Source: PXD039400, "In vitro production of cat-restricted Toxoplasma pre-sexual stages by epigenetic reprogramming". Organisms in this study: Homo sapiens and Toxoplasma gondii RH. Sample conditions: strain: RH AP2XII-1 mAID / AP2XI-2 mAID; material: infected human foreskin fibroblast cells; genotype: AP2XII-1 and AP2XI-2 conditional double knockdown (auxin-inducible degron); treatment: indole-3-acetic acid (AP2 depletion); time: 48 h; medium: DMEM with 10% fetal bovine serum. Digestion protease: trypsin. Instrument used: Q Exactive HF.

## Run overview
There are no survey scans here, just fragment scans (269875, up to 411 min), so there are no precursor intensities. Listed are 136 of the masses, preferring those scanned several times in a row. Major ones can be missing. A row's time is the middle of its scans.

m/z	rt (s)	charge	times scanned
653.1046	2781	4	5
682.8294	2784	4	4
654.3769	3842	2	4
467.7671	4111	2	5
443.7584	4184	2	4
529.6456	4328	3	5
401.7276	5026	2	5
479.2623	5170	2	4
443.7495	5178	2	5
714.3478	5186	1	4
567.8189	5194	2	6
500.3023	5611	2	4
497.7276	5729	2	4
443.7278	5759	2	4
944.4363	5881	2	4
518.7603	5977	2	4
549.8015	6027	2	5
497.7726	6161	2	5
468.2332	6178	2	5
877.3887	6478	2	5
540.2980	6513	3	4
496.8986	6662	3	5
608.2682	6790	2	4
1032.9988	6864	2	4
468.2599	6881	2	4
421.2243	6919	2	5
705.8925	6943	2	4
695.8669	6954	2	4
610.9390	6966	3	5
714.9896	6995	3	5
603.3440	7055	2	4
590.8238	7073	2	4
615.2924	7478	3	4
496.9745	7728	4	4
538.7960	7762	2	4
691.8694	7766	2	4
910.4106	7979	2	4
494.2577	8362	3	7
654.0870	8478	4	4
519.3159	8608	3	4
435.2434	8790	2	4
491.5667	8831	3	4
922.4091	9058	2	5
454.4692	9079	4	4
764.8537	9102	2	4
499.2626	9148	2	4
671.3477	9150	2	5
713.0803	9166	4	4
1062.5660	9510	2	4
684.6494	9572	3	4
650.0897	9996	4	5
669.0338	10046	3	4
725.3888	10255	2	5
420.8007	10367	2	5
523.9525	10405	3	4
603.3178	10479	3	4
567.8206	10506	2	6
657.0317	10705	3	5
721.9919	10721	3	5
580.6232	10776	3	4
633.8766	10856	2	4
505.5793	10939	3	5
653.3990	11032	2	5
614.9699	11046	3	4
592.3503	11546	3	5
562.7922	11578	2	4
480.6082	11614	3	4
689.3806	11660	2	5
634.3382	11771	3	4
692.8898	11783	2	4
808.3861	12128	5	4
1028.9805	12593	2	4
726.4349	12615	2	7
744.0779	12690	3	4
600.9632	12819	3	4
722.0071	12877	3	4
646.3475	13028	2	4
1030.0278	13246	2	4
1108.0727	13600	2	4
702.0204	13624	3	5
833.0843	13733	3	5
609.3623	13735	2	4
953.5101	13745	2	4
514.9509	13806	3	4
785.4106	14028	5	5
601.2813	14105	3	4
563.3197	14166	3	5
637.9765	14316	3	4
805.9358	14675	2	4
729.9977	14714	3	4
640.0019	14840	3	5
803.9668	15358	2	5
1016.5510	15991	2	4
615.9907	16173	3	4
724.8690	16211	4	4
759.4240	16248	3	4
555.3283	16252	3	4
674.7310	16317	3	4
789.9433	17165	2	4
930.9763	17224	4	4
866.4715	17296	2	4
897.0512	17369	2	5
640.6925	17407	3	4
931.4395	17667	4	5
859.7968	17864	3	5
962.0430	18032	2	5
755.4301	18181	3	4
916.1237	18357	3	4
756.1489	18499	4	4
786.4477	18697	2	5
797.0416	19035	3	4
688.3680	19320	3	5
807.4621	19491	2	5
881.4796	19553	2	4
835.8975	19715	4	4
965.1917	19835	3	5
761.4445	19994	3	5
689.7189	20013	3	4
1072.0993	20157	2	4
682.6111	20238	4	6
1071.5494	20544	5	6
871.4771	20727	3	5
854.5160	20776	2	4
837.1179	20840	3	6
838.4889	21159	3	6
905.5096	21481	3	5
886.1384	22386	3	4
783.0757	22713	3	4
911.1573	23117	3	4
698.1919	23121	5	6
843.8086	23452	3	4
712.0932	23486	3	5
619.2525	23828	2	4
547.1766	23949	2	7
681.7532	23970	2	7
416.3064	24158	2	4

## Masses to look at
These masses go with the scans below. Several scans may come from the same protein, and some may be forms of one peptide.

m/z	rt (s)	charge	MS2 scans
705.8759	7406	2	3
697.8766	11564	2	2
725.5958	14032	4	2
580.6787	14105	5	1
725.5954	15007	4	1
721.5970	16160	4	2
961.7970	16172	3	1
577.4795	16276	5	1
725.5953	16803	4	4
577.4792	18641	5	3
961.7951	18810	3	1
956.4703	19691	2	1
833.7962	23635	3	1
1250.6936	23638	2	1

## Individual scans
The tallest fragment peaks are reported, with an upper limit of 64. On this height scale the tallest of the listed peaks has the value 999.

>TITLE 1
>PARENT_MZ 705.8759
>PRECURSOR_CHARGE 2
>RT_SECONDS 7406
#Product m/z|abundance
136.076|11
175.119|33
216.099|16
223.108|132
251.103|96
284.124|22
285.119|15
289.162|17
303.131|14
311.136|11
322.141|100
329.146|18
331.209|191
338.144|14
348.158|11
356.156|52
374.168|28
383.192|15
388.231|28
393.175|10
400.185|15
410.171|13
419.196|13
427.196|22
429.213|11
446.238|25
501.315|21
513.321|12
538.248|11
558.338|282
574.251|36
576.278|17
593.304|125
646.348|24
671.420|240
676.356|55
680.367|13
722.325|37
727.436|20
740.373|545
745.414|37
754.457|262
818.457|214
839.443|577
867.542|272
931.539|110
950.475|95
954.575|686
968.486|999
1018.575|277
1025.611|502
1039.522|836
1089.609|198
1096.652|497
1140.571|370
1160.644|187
Assignments: y1 +R = 175.119; y2 +N = 289.162; y3 +V = 388.231; y4 +L = 501.315; y5 +G = 558.338; y6 +I = 671.420; y7 +M[+15.9949] = 818.457; y8 +L = 931.539; y9 +S = 1018.575; y10 +A = 1089.609; y11 +A = 1160.644; b2 +SY = 251.103; b3 +A = 322.141; b4 +A = 393.175; y7-CH4SO = 754.457; y8-CH4SO = 867.542; y9-CH4SO = 954.575; y10-CH4SO = 1025.611; y11-CH4SO = 1096.652; b7-H2O = 722.325; a2 = 223.108; SLM[+15.9949] internal = 348.158; ASLM[+15.9949] internal = 419.196; immonium Y = 136.076
Putative IDs:
  SYAASLM[+15.9949]IGLVNR [very high, 99%]
Source protein: Phosphorylase family protein (BN1205_094720, A0A0F7V4E5, Toxoplasma gondii)

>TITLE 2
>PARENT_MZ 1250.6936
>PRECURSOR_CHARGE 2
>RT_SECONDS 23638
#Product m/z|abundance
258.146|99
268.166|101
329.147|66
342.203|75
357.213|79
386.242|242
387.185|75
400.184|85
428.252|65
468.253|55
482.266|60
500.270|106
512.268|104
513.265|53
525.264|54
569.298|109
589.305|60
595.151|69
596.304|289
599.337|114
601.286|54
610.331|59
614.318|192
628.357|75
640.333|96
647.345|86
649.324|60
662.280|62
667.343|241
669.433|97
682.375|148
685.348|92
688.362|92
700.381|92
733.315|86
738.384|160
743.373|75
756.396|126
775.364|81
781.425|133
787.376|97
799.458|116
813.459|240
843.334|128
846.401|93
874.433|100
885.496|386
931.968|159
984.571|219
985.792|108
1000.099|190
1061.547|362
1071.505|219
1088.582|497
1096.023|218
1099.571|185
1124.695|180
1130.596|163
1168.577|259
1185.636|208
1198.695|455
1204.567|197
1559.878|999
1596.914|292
Assignments: y3 +PAA = 258.146; y4 +K = 386.242; y7 +GII = 669.433; y9 +SE = 885.496; y10 +V = 984.571; y12 +TL = 1198.695; y16 = 1596.914; b4 = 357.213; b5 +A = 428.252; b7 +GE = 614.318; b8 +A = 685.348; b9 +A = 756.396; b3-H2O = 268.166; b7-H2O = 596.304; b8-H2O = 667.343; b9-H2O = 738.384; b12-H2O = 1071.505; AAGE internal = 329.147; SEGI internal = 387.185
Putative IDs:
  ATLAAGEAAFDALVTLVSEGIIKPAA as its M+1 isotope [high, 90%]
Source protein: Phosphorylase family protein (BN1205_094720, A0A0F7V4E5, Toxoplasma gondii)

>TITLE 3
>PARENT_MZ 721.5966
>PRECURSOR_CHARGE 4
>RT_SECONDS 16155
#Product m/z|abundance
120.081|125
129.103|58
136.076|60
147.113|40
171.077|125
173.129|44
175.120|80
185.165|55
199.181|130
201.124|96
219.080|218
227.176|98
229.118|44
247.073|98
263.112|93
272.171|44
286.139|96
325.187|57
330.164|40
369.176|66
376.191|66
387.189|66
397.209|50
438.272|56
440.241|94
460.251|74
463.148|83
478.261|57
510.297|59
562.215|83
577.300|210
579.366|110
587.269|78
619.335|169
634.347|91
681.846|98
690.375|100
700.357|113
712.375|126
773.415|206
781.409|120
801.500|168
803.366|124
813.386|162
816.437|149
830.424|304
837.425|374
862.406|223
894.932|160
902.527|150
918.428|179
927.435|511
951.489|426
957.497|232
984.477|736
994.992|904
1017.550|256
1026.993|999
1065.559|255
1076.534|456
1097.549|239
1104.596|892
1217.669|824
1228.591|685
Assignments: y1 +R = 175.120; y3 +HQ = 440.241; y4 +M[+15.9949] = 587.269; y5 +L = 700.357; y6 +H = 837.425; y7 +F = 984.477; y8 +I = 1097.549; y10^2 +HQ = 681.846; y13^2 +MET = 862.406; y16^2 +SLE = 1026.993; y17^2 +V = 1076.534; b2 +DM = 247.073; b4 +TD = 463.148; b9 = 918.428; y6-CH4SO = 773.415; y16-CH4SO^2 = 994.992; b8-H2O = 813.386; a2 = 219.080; DLG internal = 286.139; TDL internal = 330.164; TDLG internal = 387.189; immonium F = 120.081
Putative IDs:
  DMTDLGVVSLEMETHQIFHLM[+15.9949]HQR [very high, 99%]
Source protein: Phosphorylase family protein (BN1205_094720, A0A0F7V4E5, Toxoplasma gondii)

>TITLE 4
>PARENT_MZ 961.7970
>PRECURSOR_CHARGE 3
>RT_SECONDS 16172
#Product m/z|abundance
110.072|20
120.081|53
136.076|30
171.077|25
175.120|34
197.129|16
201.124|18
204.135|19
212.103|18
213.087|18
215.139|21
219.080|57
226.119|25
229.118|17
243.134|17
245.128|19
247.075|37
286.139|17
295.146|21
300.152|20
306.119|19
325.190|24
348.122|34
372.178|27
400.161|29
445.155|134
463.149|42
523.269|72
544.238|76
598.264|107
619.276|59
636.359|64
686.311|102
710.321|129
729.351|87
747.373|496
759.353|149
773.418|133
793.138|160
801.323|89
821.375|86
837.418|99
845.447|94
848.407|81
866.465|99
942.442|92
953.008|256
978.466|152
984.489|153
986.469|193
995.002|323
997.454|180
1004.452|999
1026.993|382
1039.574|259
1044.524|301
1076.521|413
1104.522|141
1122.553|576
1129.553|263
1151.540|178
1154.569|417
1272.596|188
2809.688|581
The same neutral mass as scan 3, in a different charge state and at about the same time. The peaks in common include that scan's b2, b4, y1, y6, y7, y16^2 and y17^2.
Assignments: y1 +R = 175.120; y6 = 837.418; y7 +F = 984.489; y16^2 = 1026.993; y17^2 +V = 1076.521; y19^2 +GV = 1154.569; b2 +DM = 247.075; b3 +T = 348.122; b4 +D = 463.149; y5-CH4SO = 636.359; y6-CH4SO = 773.418; y17-CH4SO^2 = 1044.524; a2 = 219.080; immonium H = 110.072; immonium F = 120.081
Putative IDs:
  DMTDLGVVSLEMETHQIFHLM[+15.9949]HQR [high, 90%]
Source protein: Phosphorylase family protein (BN1205_094720, A0A0F7V4E5, Toxoplasma gondii)

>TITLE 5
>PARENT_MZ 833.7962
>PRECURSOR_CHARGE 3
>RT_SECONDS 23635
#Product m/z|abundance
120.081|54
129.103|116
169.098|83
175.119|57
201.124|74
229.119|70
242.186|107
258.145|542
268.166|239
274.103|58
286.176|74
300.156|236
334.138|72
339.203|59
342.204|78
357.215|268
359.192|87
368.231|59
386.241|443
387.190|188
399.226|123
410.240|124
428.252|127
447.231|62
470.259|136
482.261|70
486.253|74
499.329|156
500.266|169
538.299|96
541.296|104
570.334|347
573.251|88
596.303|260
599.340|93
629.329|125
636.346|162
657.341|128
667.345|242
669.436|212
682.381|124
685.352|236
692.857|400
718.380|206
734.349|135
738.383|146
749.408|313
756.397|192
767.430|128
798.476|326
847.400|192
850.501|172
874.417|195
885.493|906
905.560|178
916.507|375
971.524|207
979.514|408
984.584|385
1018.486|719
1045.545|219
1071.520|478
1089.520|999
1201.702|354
Assignments: y3 +PAA = 258.145; y4 +K = 386.241; y5 +I = 499.329; y7 +GI = 669.436; y8 +E = 798.476; y9 +S = 885.493; y10 +V = 984.584; b3 +ATL = 286.176; b4 +A = 357.215; b5 +A = 428.252; b8 +GEA = 685.352; b9 +A = 756.397; b11 +FD = 1018.486; b12 +A = 1089.520; y4-H2O = 368.231; b3-H2O = 268.166; b4-H2O = 339.203; b5-H2O = 410.240; b7-H2O = 596.303; b8-H2O = 667.345; b9-H2O = 738.383; b12-H2O = 1071.520; PA internal = 169.098; VT internal = 201.124; IK internal = 242.186; SEG internal = 274.103; DAL internal = 300.156; AFD internal = 334.138; SEGI internal = 387.190; DALV internal = 399.226; immonium F = 120.081
Putative IDs:
  ATLAAGEAAFDALVTLVSEGIIKPAA [very high, 99%]
Source protein: Phosphorylase family protein (BN1205_094720, A0A0F7V4E5, Toxoplasma gondii)

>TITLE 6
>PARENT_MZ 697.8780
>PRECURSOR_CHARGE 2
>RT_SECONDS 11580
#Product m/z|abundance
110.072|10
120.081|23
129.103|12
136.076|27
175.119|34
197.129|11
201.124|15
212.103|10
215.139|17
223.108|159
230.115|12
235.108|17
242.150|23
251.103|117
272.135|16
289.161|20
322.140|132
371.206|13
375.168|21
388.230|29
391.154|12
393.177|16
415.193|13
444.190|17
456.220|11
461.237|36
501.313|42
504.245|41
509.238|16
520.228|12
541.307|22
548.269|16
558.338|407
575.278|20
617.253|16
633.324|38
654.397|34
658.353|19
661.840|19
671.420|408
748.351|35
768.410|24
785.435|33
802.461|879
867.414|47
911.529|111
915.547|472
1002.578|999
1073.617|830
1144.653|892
Relative to scan 1, this peptide measures about 16.00 Da lighter. Recurring here: that scan's b3, b4, y1, y2, y3, y4, y5 and y6. Shifted by that mass: scan 1's y7 to 802.461, y8 to 915.547, y9 to 1002.578, y10 to 1073.617, y11 to 1144.653.
Assignments: y1 +R = 175.119; y2 +N = 289.161; y3 +V = 388.230; y4 +L = 501.313; y5 +G = 558.338; y6 +I = 671.420; y7 +M = 802.461; y8 +L = 915.547; y9 +S = 1002.578; y10 +A = 1073.617; y11 +A = 1144.653; b2 +SY = 251.103; b3 +A = 322.140; b4 +A = 393.177; y2-NH3 = 272.135; y3-NH3 = 371.206; y5-NH3 = 541.307; y6-NH3 = 654.397; y7-NH3 = 785.435; b4-H2O = 375.168; b6-H2O = 575.278; a2 = 223.108; SL internal = 201.124; AAS-H2O internal = 212.103; AAS internal = 230.115; YA internal = 235.108; immonium Y = 136.076
Putative IDs:
  SYAASLMIGLVNR [very high, 99%]
Source protein: Phosphorylase family protein (BN1205_094720, A0A0F7V4E5, Toxoplasma gondii)

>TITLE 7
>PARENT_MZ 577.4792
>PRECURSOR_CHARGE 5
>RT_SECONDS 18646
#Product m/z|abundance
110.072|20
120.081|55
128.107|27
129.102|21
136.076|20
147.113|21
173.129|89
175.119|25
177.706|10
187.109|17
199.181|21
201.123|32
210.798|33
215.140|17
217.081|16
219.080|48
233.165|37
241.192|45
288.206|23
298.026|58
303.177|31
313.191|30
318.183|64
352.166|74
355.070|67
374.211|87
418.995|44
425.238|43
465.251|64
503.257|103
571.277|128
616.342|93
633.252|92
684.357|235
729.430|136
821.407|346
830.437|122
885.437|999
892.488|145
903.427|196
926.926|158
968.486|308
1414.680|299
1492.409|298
Assignments: y1 +R = 175.119; y2 +Q = 303.177; y4 +MH = 571.277; y5 +L = 684.357; y6 +H = 821.407; y7 +F = 968.486; y14^2 = 926.926; b6 = 633.252; a2 = 219.080; immonium H = 110.072; immonium F = 120.081
Putative IDs:
  DMTDLGVVSLEM[+15.9949]ETHQIFHLMHQR [high, 90%]
Source protein: Phosphorylase family protein (BN1205_094720, A0A0F7V4E5, Toxoplasma gondii)

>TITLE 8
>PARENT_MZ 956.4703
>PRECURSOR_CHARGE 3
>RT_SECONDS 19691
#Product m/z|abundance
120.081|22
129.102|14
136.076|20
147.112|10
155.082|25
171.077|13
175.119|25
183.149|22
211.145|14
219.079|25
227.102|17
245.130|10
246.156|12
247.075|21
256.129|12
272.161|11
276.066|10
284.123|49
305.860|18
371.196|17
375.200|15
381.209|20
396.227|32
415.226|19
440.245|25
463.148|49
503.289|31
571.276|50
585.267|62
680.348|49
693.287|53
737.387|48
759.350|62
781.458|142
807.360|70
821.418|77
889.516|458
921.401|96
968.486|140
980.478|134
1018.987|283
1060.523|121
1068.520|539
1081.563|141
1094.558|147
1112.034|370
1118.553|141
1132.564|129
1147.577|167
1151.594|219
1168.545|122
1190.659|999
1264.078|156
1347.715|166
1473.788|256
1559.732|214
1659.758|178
Relative to scan 3, the neutral mass is about 15.97 Da lighter. Shared peaks include scan 3's b2, b4 and y1. Shifted by that mass, divided by the ion's charge: scan 3's y8 to 1081.563, y16^2 to 1018.987.
Assignments: y1 +R = 175.119; y4 +MHQ = 571.276; y6 +HL = 821.418; y7 +F = 968.486; y8 +I = 1081.563; y16^2 = 1018.987; y17^2 +V = 1068.520; b2 +DM = 247.075; b4 +TD = 463.148; y12-NH3 = 1559.732; a2 = 219.079; immonium F = 120.081
Putative IDs:
  DMTDLGVVSLEMETHQIFHLMHQR [high, 90%]
Source protein: Phosphorylase family protein (BN1205_094720, A0A0F7V4E5, Toxoplasma gondii)

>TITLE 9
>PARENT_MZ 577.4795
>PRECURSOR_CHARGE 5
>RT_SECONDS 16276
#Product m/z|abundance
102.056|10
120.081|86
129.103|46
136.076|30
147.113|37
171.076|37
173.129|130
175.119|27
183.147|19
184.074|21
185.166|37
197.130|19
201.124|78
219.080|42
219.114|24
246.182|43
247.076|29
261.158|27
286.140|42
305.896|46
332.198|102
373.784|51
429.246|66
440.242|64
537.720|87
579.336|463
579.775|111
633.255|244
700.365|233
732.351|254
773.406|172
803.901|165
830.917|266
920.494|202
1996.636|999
Assignments: y1 +R = 175.119; y3 +HQ = 440.242; y5 +LM[+15.9949] = 700.365; b2 +DM = 247.076; b6 = 633.255; y7-CH4SO = 920.494; a2 = 219.080; immonium E = 102.056; immonium F = 120.081
Putative IDs:
  DMTDLGVVSLEMETHQIFHLM[+15.9949]HQR [low, 45%]
  DMTDLGVVSLEM[+15.9949]ETHQIFHLMHQR [very low, 10%]
Source protein: Phosphorylase family protein (BN1205_094720, A0A0F7V4E5, Toxoplasma gondii), if the peptide is right

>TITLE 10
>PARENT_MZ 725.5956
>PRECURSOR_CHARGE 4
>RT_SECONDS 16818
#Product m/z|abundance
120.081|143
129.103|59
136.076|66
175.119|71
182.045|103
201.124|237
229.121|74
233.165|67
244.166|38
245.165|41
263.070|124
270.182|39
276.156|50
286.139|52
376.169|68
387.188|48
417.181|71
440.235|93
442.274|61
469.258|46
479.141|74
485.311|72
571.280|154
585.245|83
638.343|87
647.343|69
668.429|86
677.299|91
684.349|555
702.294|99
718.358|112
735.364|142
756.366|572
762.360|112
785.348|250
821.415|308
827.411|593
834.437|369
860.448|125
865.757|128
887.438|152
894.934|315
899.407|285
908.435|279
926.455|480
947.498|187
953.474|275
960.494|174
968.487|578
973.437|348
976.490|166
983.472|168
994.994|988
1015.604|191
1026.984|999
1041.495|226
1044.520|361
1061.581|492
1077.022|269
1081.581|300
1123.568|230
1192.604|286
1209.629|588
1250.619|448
Compared with scan 4, this peptide measures about 15.98 Da heavier. Shared peaks include scan 4's y1 and y16^2. Shifted by that mass: that scan's b4 to 479.141.
Assignments: y1 +R = 175.119; y3 +HQ = 440.235; y4 +M = 571.280; y4^2 = 286.139; y5 +L = 684.349; y6 +H = 821.415; y7 +F = 968.487; y8 +I = 1081.581; y9 +Q = 1209.629; y15^2 = 983.472; y16^2 +S = 1026.984; b2 +DM[+15.9949] = 263.070; b4 +TD = 479.141; y9-NH3 = 1192.604; y16-CH4SO^2 = 994.994; LGV internal = 270.182; TDLG internal = 387.188; immonium F = 120.081
Putative IDs:
  DM[+15.9949]TDLGVVSLEM[+15.9949]ETHQIFHLMHQR [very high, 99%]
Source protein: Phosphorylase family protein (BN1205_094720, A0A0F7V4E5, Toxoplasma gondii)

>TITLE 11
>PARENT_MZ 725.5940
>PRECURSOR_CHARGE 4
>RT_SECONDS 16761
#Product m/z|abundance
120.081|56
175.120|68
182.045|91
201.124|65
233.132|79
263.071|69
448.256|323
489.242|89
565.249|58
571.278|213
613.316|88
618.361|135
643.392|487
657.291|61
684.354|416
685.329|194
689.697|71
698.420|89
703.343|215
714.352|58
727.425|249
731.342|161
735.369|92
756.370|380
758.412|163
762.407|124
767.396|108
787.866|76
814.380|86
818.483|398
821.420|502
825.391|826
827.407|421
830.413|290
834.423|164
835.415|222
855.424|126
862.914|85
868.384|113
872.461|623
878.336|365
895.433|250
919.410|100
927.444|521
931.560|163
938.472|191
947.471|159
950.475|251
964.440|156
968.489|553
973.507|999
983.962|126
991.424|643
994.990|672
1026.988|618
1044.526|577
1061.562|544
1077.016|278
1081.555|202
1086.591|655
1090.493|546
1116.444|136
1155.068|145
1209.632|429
The same precursor as scan 10. The peaks in common include scan 10's b2, y1, y4, y5, y6, y7, y9 and y16^2.
Assignments: y1 +R = 175.120; y4 +MHQ = 571.278; y5 +L = 684.354; y6 +H = 821.420; y7 +F = 968.489; y8 +I = 1081.555; y9 +Q = 1209.632; y16^2 = 1026.988; b2 +DM[+15.9949] = 263.071; y16-CH4SO^2 = 994.990; immonium F = 120.081
Putative IDs:
  DM[+15.9949]TDLGVVSLEM[+15.9949]ETHQIFHLMHQR [high, 90%]
Source protein: Phosphorylase family protein (BN1205_094720, A0A0F7V4E5, Toxoplasma gondii)

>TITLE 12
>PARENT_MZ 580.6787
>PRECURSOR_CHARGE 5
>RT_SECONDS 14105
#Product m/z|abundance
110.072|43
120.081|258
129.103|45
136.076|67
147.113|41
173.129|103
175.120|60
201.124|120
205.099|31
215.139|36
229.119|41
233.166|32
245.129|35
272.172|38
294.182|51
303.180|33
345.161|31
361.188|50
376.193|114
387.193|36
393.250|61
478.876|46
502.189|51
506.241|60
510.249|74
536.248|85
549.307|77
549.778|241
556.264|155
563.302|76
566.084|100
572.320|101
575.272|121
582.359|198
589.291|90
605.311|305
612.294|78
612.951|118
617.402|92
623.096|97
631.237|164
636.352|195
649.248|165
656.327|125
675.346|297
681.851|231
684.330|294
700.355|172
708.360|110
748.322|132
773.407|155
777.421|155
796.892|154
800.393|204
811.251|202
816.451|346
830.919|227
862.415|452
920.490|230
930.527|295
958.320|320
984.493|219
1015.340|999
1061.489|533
Against scan 7, this peptide measures about 16.00 Da heavier. Shared peaks include scan 7's y1 and y2. Shifted by that mass: scan 7's b6 to 649.248, y5 to 700.355, y7 to 984.493.
Assignments: y1 +R = 175.120; y2 +Q = 303.180; y5 +LM[+15.9949]H = 700.355; y7 +FH = 984.493; y10^2 +HQI = 681.851; y12^2 +ET = 796.892; y13^2 +M = 862.415; y13^3 = 575.272; b6 = 649.248; b7 +V = 748.322; y7-CH4SO = 920.490; b6-H2O = 631.237; immonium H = 110.072; immonium F = 120.081
Putative IDs:
  DM[+15.9949]TDLGVVSLEMETHQIFHLM[+15.9949]HQR [high, 90%]
Source protein: Phosphorylase family protein (BN1205_094720, A0A0F7V4E5, Toxoplasma gondii)

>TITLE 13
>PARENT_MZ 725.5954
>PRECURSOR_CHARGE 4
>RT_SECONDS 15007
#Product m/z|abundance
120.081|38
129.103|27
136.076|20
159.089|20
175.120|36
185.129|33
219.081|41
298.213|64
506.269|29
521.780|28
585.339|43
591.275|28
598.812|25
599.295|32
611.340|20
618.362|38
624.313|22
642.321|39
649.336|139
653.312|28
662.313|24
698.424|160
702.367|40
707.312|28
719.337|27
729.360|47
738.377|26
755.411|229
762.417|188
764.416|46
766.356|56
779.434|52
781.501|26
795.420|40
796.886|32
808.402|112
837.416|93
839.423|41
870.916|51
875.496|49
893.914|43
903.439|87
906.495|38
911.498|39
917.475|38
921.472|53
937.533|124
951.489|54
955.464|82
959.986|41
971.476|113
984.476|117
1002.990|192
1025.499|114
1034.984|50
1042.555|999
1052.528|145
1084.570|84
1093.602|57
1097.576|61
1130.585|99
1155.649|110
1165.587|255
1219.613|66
The same neutral mass as scan 12, at another charge, but 15 min later. A modification may sit on another residue here, which would move the fragments between the two sites. Shared peaks include that scan's y1, y7 and y12^2.
Assignments: y1 +R = 175.120; y6 = 837.416; y7 +F = 984.476; y8 +I = 1097.576; y12^2 = 796.886; y16^2 = 1034.984; y16-CH4SO^2 = 1002.990; a2 = 219.081; immonium F = 120.081
Putative IDs:
  DMTDLGVVSLEM[+15.9949]ETHQIFHLM[+15.9949]HQR [high, 85%]
Source protein: Phosphorylase family protein (BN1205_094720, A0A0F7V4E5, Toxoplasma gondii)

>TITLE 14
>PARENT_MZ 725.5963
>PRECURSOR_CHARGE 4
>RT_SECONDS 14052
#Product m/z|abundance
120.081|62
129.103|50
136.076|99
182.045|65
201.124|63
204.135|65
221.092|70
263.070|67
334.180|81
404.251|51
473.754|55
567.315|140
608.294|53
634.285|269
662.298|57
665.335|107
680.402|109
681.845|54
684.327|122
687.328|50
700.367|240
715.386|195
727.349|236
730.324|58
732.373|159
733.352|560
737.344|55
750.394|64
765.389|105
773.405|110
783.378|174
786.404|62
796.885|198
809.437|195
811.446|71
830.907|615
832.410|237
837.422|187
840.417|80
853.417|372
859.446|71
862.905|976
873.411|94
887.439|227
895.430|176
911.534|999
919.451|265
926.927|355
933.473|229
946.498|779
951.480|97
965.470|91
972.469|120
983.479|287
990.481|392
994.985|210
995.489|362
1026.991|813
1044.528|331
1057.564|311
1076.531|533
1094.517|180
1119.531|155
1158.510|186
The same neutral mass as scan 12, at another charge. Shared peaks include scan 12's y5, y10^2 and y12^2.
Assignments: y5 = 700.367; y6 +H = 837.422; y10^2 = 681.845; y11^2 +T = 732.373; y12^2 +E = 796.885; y14^2 +EM = 926.927; y15^2 +L = 983.479; y16^2 +S = 1026.991; y17^2 +V = 1076.531; b2 +DM[+15.9949] = 263.070; y13-H2O^2 = 853.417; y15-CH4SO^2 = 951.480; y17-CH4SO^2 = 1044.528; immonium F = 120.081
Putative IDs:
  DM[+15.9949]TDLGVVSLEMETHQIFHLM[+15.9949]HQR [high, 90%]
Source protein: Phosphorylase family protein (BN1205_094720, A0A0F7V4E5, Toxoplasma gondii)
Further peaks fit a co-eluting peptide: YGIIC[+57.0215]M[+15.9949]EDLIHEIYTVGK (3+, m/z 724.02): y2 = 204.135; b2 = 221.092; b3 = 334.180; y4 = 404.251; y5 = 567.315; y6 = 680.402; y7 = 809.437; y8 = 946.498

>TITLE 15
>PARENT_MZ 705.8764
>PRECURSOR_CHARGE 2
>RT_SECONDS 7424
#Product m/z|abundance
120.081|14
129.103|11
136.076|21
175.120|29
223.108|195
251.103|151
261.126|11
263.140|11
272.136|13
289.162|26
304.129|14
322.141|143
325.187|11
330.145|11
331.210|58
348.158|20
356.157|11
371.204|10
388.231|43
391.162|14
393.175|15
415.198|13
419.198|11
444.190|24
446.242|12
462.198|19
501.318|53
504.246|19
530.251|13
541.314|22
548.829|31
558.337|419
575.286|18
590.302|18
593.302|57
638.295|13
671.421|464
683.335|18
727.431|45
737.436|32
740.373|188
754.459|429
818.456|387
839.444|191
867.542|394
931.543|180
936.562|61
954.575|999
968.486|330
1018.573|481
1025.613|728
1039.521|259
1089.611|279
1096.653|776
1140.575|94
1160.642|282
The same precursor as scan 1 and at about the same time. The peaks in common include scan 1's y4, y5, y6, y7, y8, y9, y10 and y11.
Assignments: y1 +R = 175.120; y2 +N = 289.162; y3 +V = 388.231; y4 +L = 501.318; y5 +G = 558.337; y6 +I = 671.421; y7 +M[+15.9949] = 818.456; y8 +L = 931.543; y9 +S = 1018.573; y10 +A = 1089.611; y11 +A = 1160.642; b2 +SY = 251.103; b3 +A = 322.141; b4 +A = 393.175; y2-NH3 = 272.136; y3-NH3 = 371.204; y5-NH3 = 541.314; y7-CH4SO = 754.459; y8-CH4SO = 867.542; y9-CH4SO = 954.575; y10-CH4SO = 1025.613; y11-CH4SO = 1096.653; b3-H2O = 304.129; b5-H2O = 462.198; b6-H2O = 575.286; a2 = 223.108; LM[+15.9949] internal = 261.126; SLM[+15.9949] internal = 348.158; ASLM[+15.9949] internal = 419.198; immonium Y = 136.076
Putative IDs:
  SYAASLM[+15.9949]IGLVNR [very high, 99%]
Source protein: Phosphorylase family protein (BN1205_094720, A0A0F7V4E5, Toxoplasma gondii)

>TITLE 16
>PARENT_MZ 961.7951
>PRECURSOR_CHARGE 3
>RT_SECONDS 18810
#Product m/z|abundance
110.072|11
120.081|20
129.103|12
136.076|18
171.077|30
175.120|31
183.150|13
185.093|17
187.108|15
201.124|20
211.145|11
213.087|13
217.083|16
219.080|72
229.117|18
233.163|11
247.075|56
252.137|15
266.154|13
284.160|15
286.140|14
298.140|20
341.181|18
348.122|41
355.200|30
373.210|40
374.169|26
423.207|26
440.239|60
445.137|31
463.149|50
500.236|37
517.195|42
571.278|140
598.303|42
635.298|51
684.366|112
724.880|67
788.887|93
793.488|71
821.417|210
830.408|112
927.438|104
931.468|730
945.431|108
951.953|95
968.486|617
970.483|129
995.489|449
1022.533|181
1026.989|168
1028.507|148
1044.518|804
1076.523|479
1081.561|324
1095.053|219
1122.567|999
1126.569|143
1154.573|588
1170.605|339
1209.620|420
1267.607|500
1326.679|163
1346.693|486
Same neutral mass as scan 7, at another charge, but 3 min later. Recurring here: scan 7's y1, y4, y5, y6 and y7.
Assignments: y1 +R = 175.120; y3 +HQ = 440.239; y4 +M = 571.278; y4^2 = 286.140; y5 +L = 684.366; y6 +H = 821.417; y7 +F = 968.486; y8 +I = 1081.561; y9 +Q = 1209.620; y10 +H = 1346.693; y12^2 +ET = 788.887; y16^2 = 1026.989; y17^2 +V = 1076.523; y19^2 +GV = 1154.573; b2 +DM = 247.075; b3 +T = 348.122; b4 +D = 463.149; y3-NH3 = 423.207; y17-CH4SO^2 = 1044.518; y19-CH4SO^2 = 1122.567; b4-H2O = 445.137; a2 = 219.080; VS internal = 187.108; SL internal = 201.124; TD internal = 217.083; DL internal = 229.117; immonium H = 110.072; immonium F = 120.081
Putative IDs:
  DMTDLGVVSLEM[+15.9949]ETHQIFHLMHQR [very high, 99%]
Source protein: Phosphorylase family protein (BN1205_094720, A0A0F7V4E5, Toxoplasma gondii)

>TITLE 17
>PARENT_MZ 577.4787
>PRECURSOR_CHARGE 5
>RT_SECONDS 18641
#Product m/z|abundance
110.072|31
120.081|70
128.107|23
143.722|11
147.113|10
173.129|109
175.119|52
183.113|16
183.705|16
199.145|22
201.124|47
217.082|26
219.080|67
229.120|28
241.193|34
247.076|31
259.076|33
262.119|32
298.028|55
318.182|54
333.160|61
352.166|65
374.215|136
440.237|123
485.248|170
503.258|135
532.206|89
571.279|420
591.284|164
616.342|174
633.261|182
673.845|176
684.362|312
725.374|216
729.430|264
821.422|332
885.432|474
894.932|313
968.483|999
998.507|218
Same neutral mass as scan 3, at another charge, but 41 min later. A modification may sit on another residue here, which would move the fragments between the two sites. Shared peaks include that scan's b2, y1 and y3.
Assignments: y1 +R = 175.119; y3 +HQ = 440.237; y4 +M = 571.279; y5 +L = 684.362; y6 +H = 821.422; y7 +F = 968.483; y10^2 +HQI = 673.845; b2 +DM = 247.076; b6 = 633.261; a2 = 219.080; SL-CO internal = 173.129; SL-H2O internal = 183.113; VV internal = 199.145; SL internal = 201.124; TD internal = 217.082; DL internal = 229.120; immonium H = 110.072; immonium F = 120.081
Putative IDs:
  DMTDLGVVSLEM[+15.9949]ETHQIFHLMHQR [high, 85%]
Source protein: Phosphorylase family protein (BN1205_094720, A0A0F7V4E5, Toxoplasma gondii)

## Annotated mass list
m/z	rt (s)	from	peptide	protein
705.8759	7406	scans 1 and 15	SYAASLM[+15.9949]IGLVNR	Phosphorylase family protein (A0A0F7V4E5)
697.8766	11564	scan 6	SYAASLMIGLVNR	Phosphorylase family protein (A0A0F7V4E5)
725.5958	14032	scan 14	DM[+15.9949]TDLGVVSLEMETHQIFHLM[+15.9949]HQR	Phosphorylase family protein (A0A0F7V4E5)
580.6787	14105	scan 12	DM[+15.9949]TDLGVVSLEMETHQIFHLM[+15.9949]HQR	Phosphorylase family protein (A0A0F7V4E5)
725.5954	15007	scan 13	DMTDLGVVSLEM[+15.9949]ETHQIFHLM[+15.9949]HQR	Phosphorylase family protein (A0A0F7V4E5)
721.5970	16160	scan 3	DMTDLGVVSLEMETHQIFHLM[+15.9949]HQR	Phosphorylase family protein (A0A0F7V4E5)
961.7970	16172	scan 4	DMTDLGVVSLEMETHQIFHLM[+15.9949]HQR	Phosphorylase family protein (A0A0F7V4E5)
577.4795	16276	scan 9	DMTDLGVVSLEMETHQIFHLM[+15.9949]HQR (only a guess)	Phosphorylase family protein (A0A0F7V4E5), if the peptide is right
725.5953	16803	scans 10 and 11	DM[+15.9949]TDLGVVSLEM[+15.9949]ETHQIFHLMHQR	Phosphorylase family protein (A0A0F7V4E5)
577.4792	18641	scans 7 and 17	DMTDLGVVSLEM[+15.9949]ETHQIFHLMHQR	Phosphorylase family protein (A0A0F7V4E5)
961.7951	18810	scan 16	DMTDLGVVSLEM[+15.9949]ETHQIFHLMHQR	Phosphorylase family protein (A0A0F7V4E5)
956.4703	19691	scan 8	DMTDLGVVSLEMETHQIFHLMHQR	Phosphorylase family protein (A0A0F7V4E5)
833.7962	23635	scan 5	ATLAAGEAAFDALVTLVSEGIIKPAA	Phosphorylase family protein (A0A0F7V4E5)
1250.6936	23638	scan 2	ATLAAGEAAFDALVTLVSEGIIKPAA as its M+1 isotope	Phosphorylase family protein (A0A0F7V4E5)

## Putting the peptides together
- Scans 1, 2, 3, 4, 5, 6, 7, 8, 10, 11, 12, 13, 14, 15, 16 and 17: 3 peptides of Phosphorylase family protein (BN1205_094720, A0A0F7V4E5, Toxoplasma gondii). These scans cover residues 216-239, 249-261 and 278-303 of its 303 residues. Scan 9 may belong here too.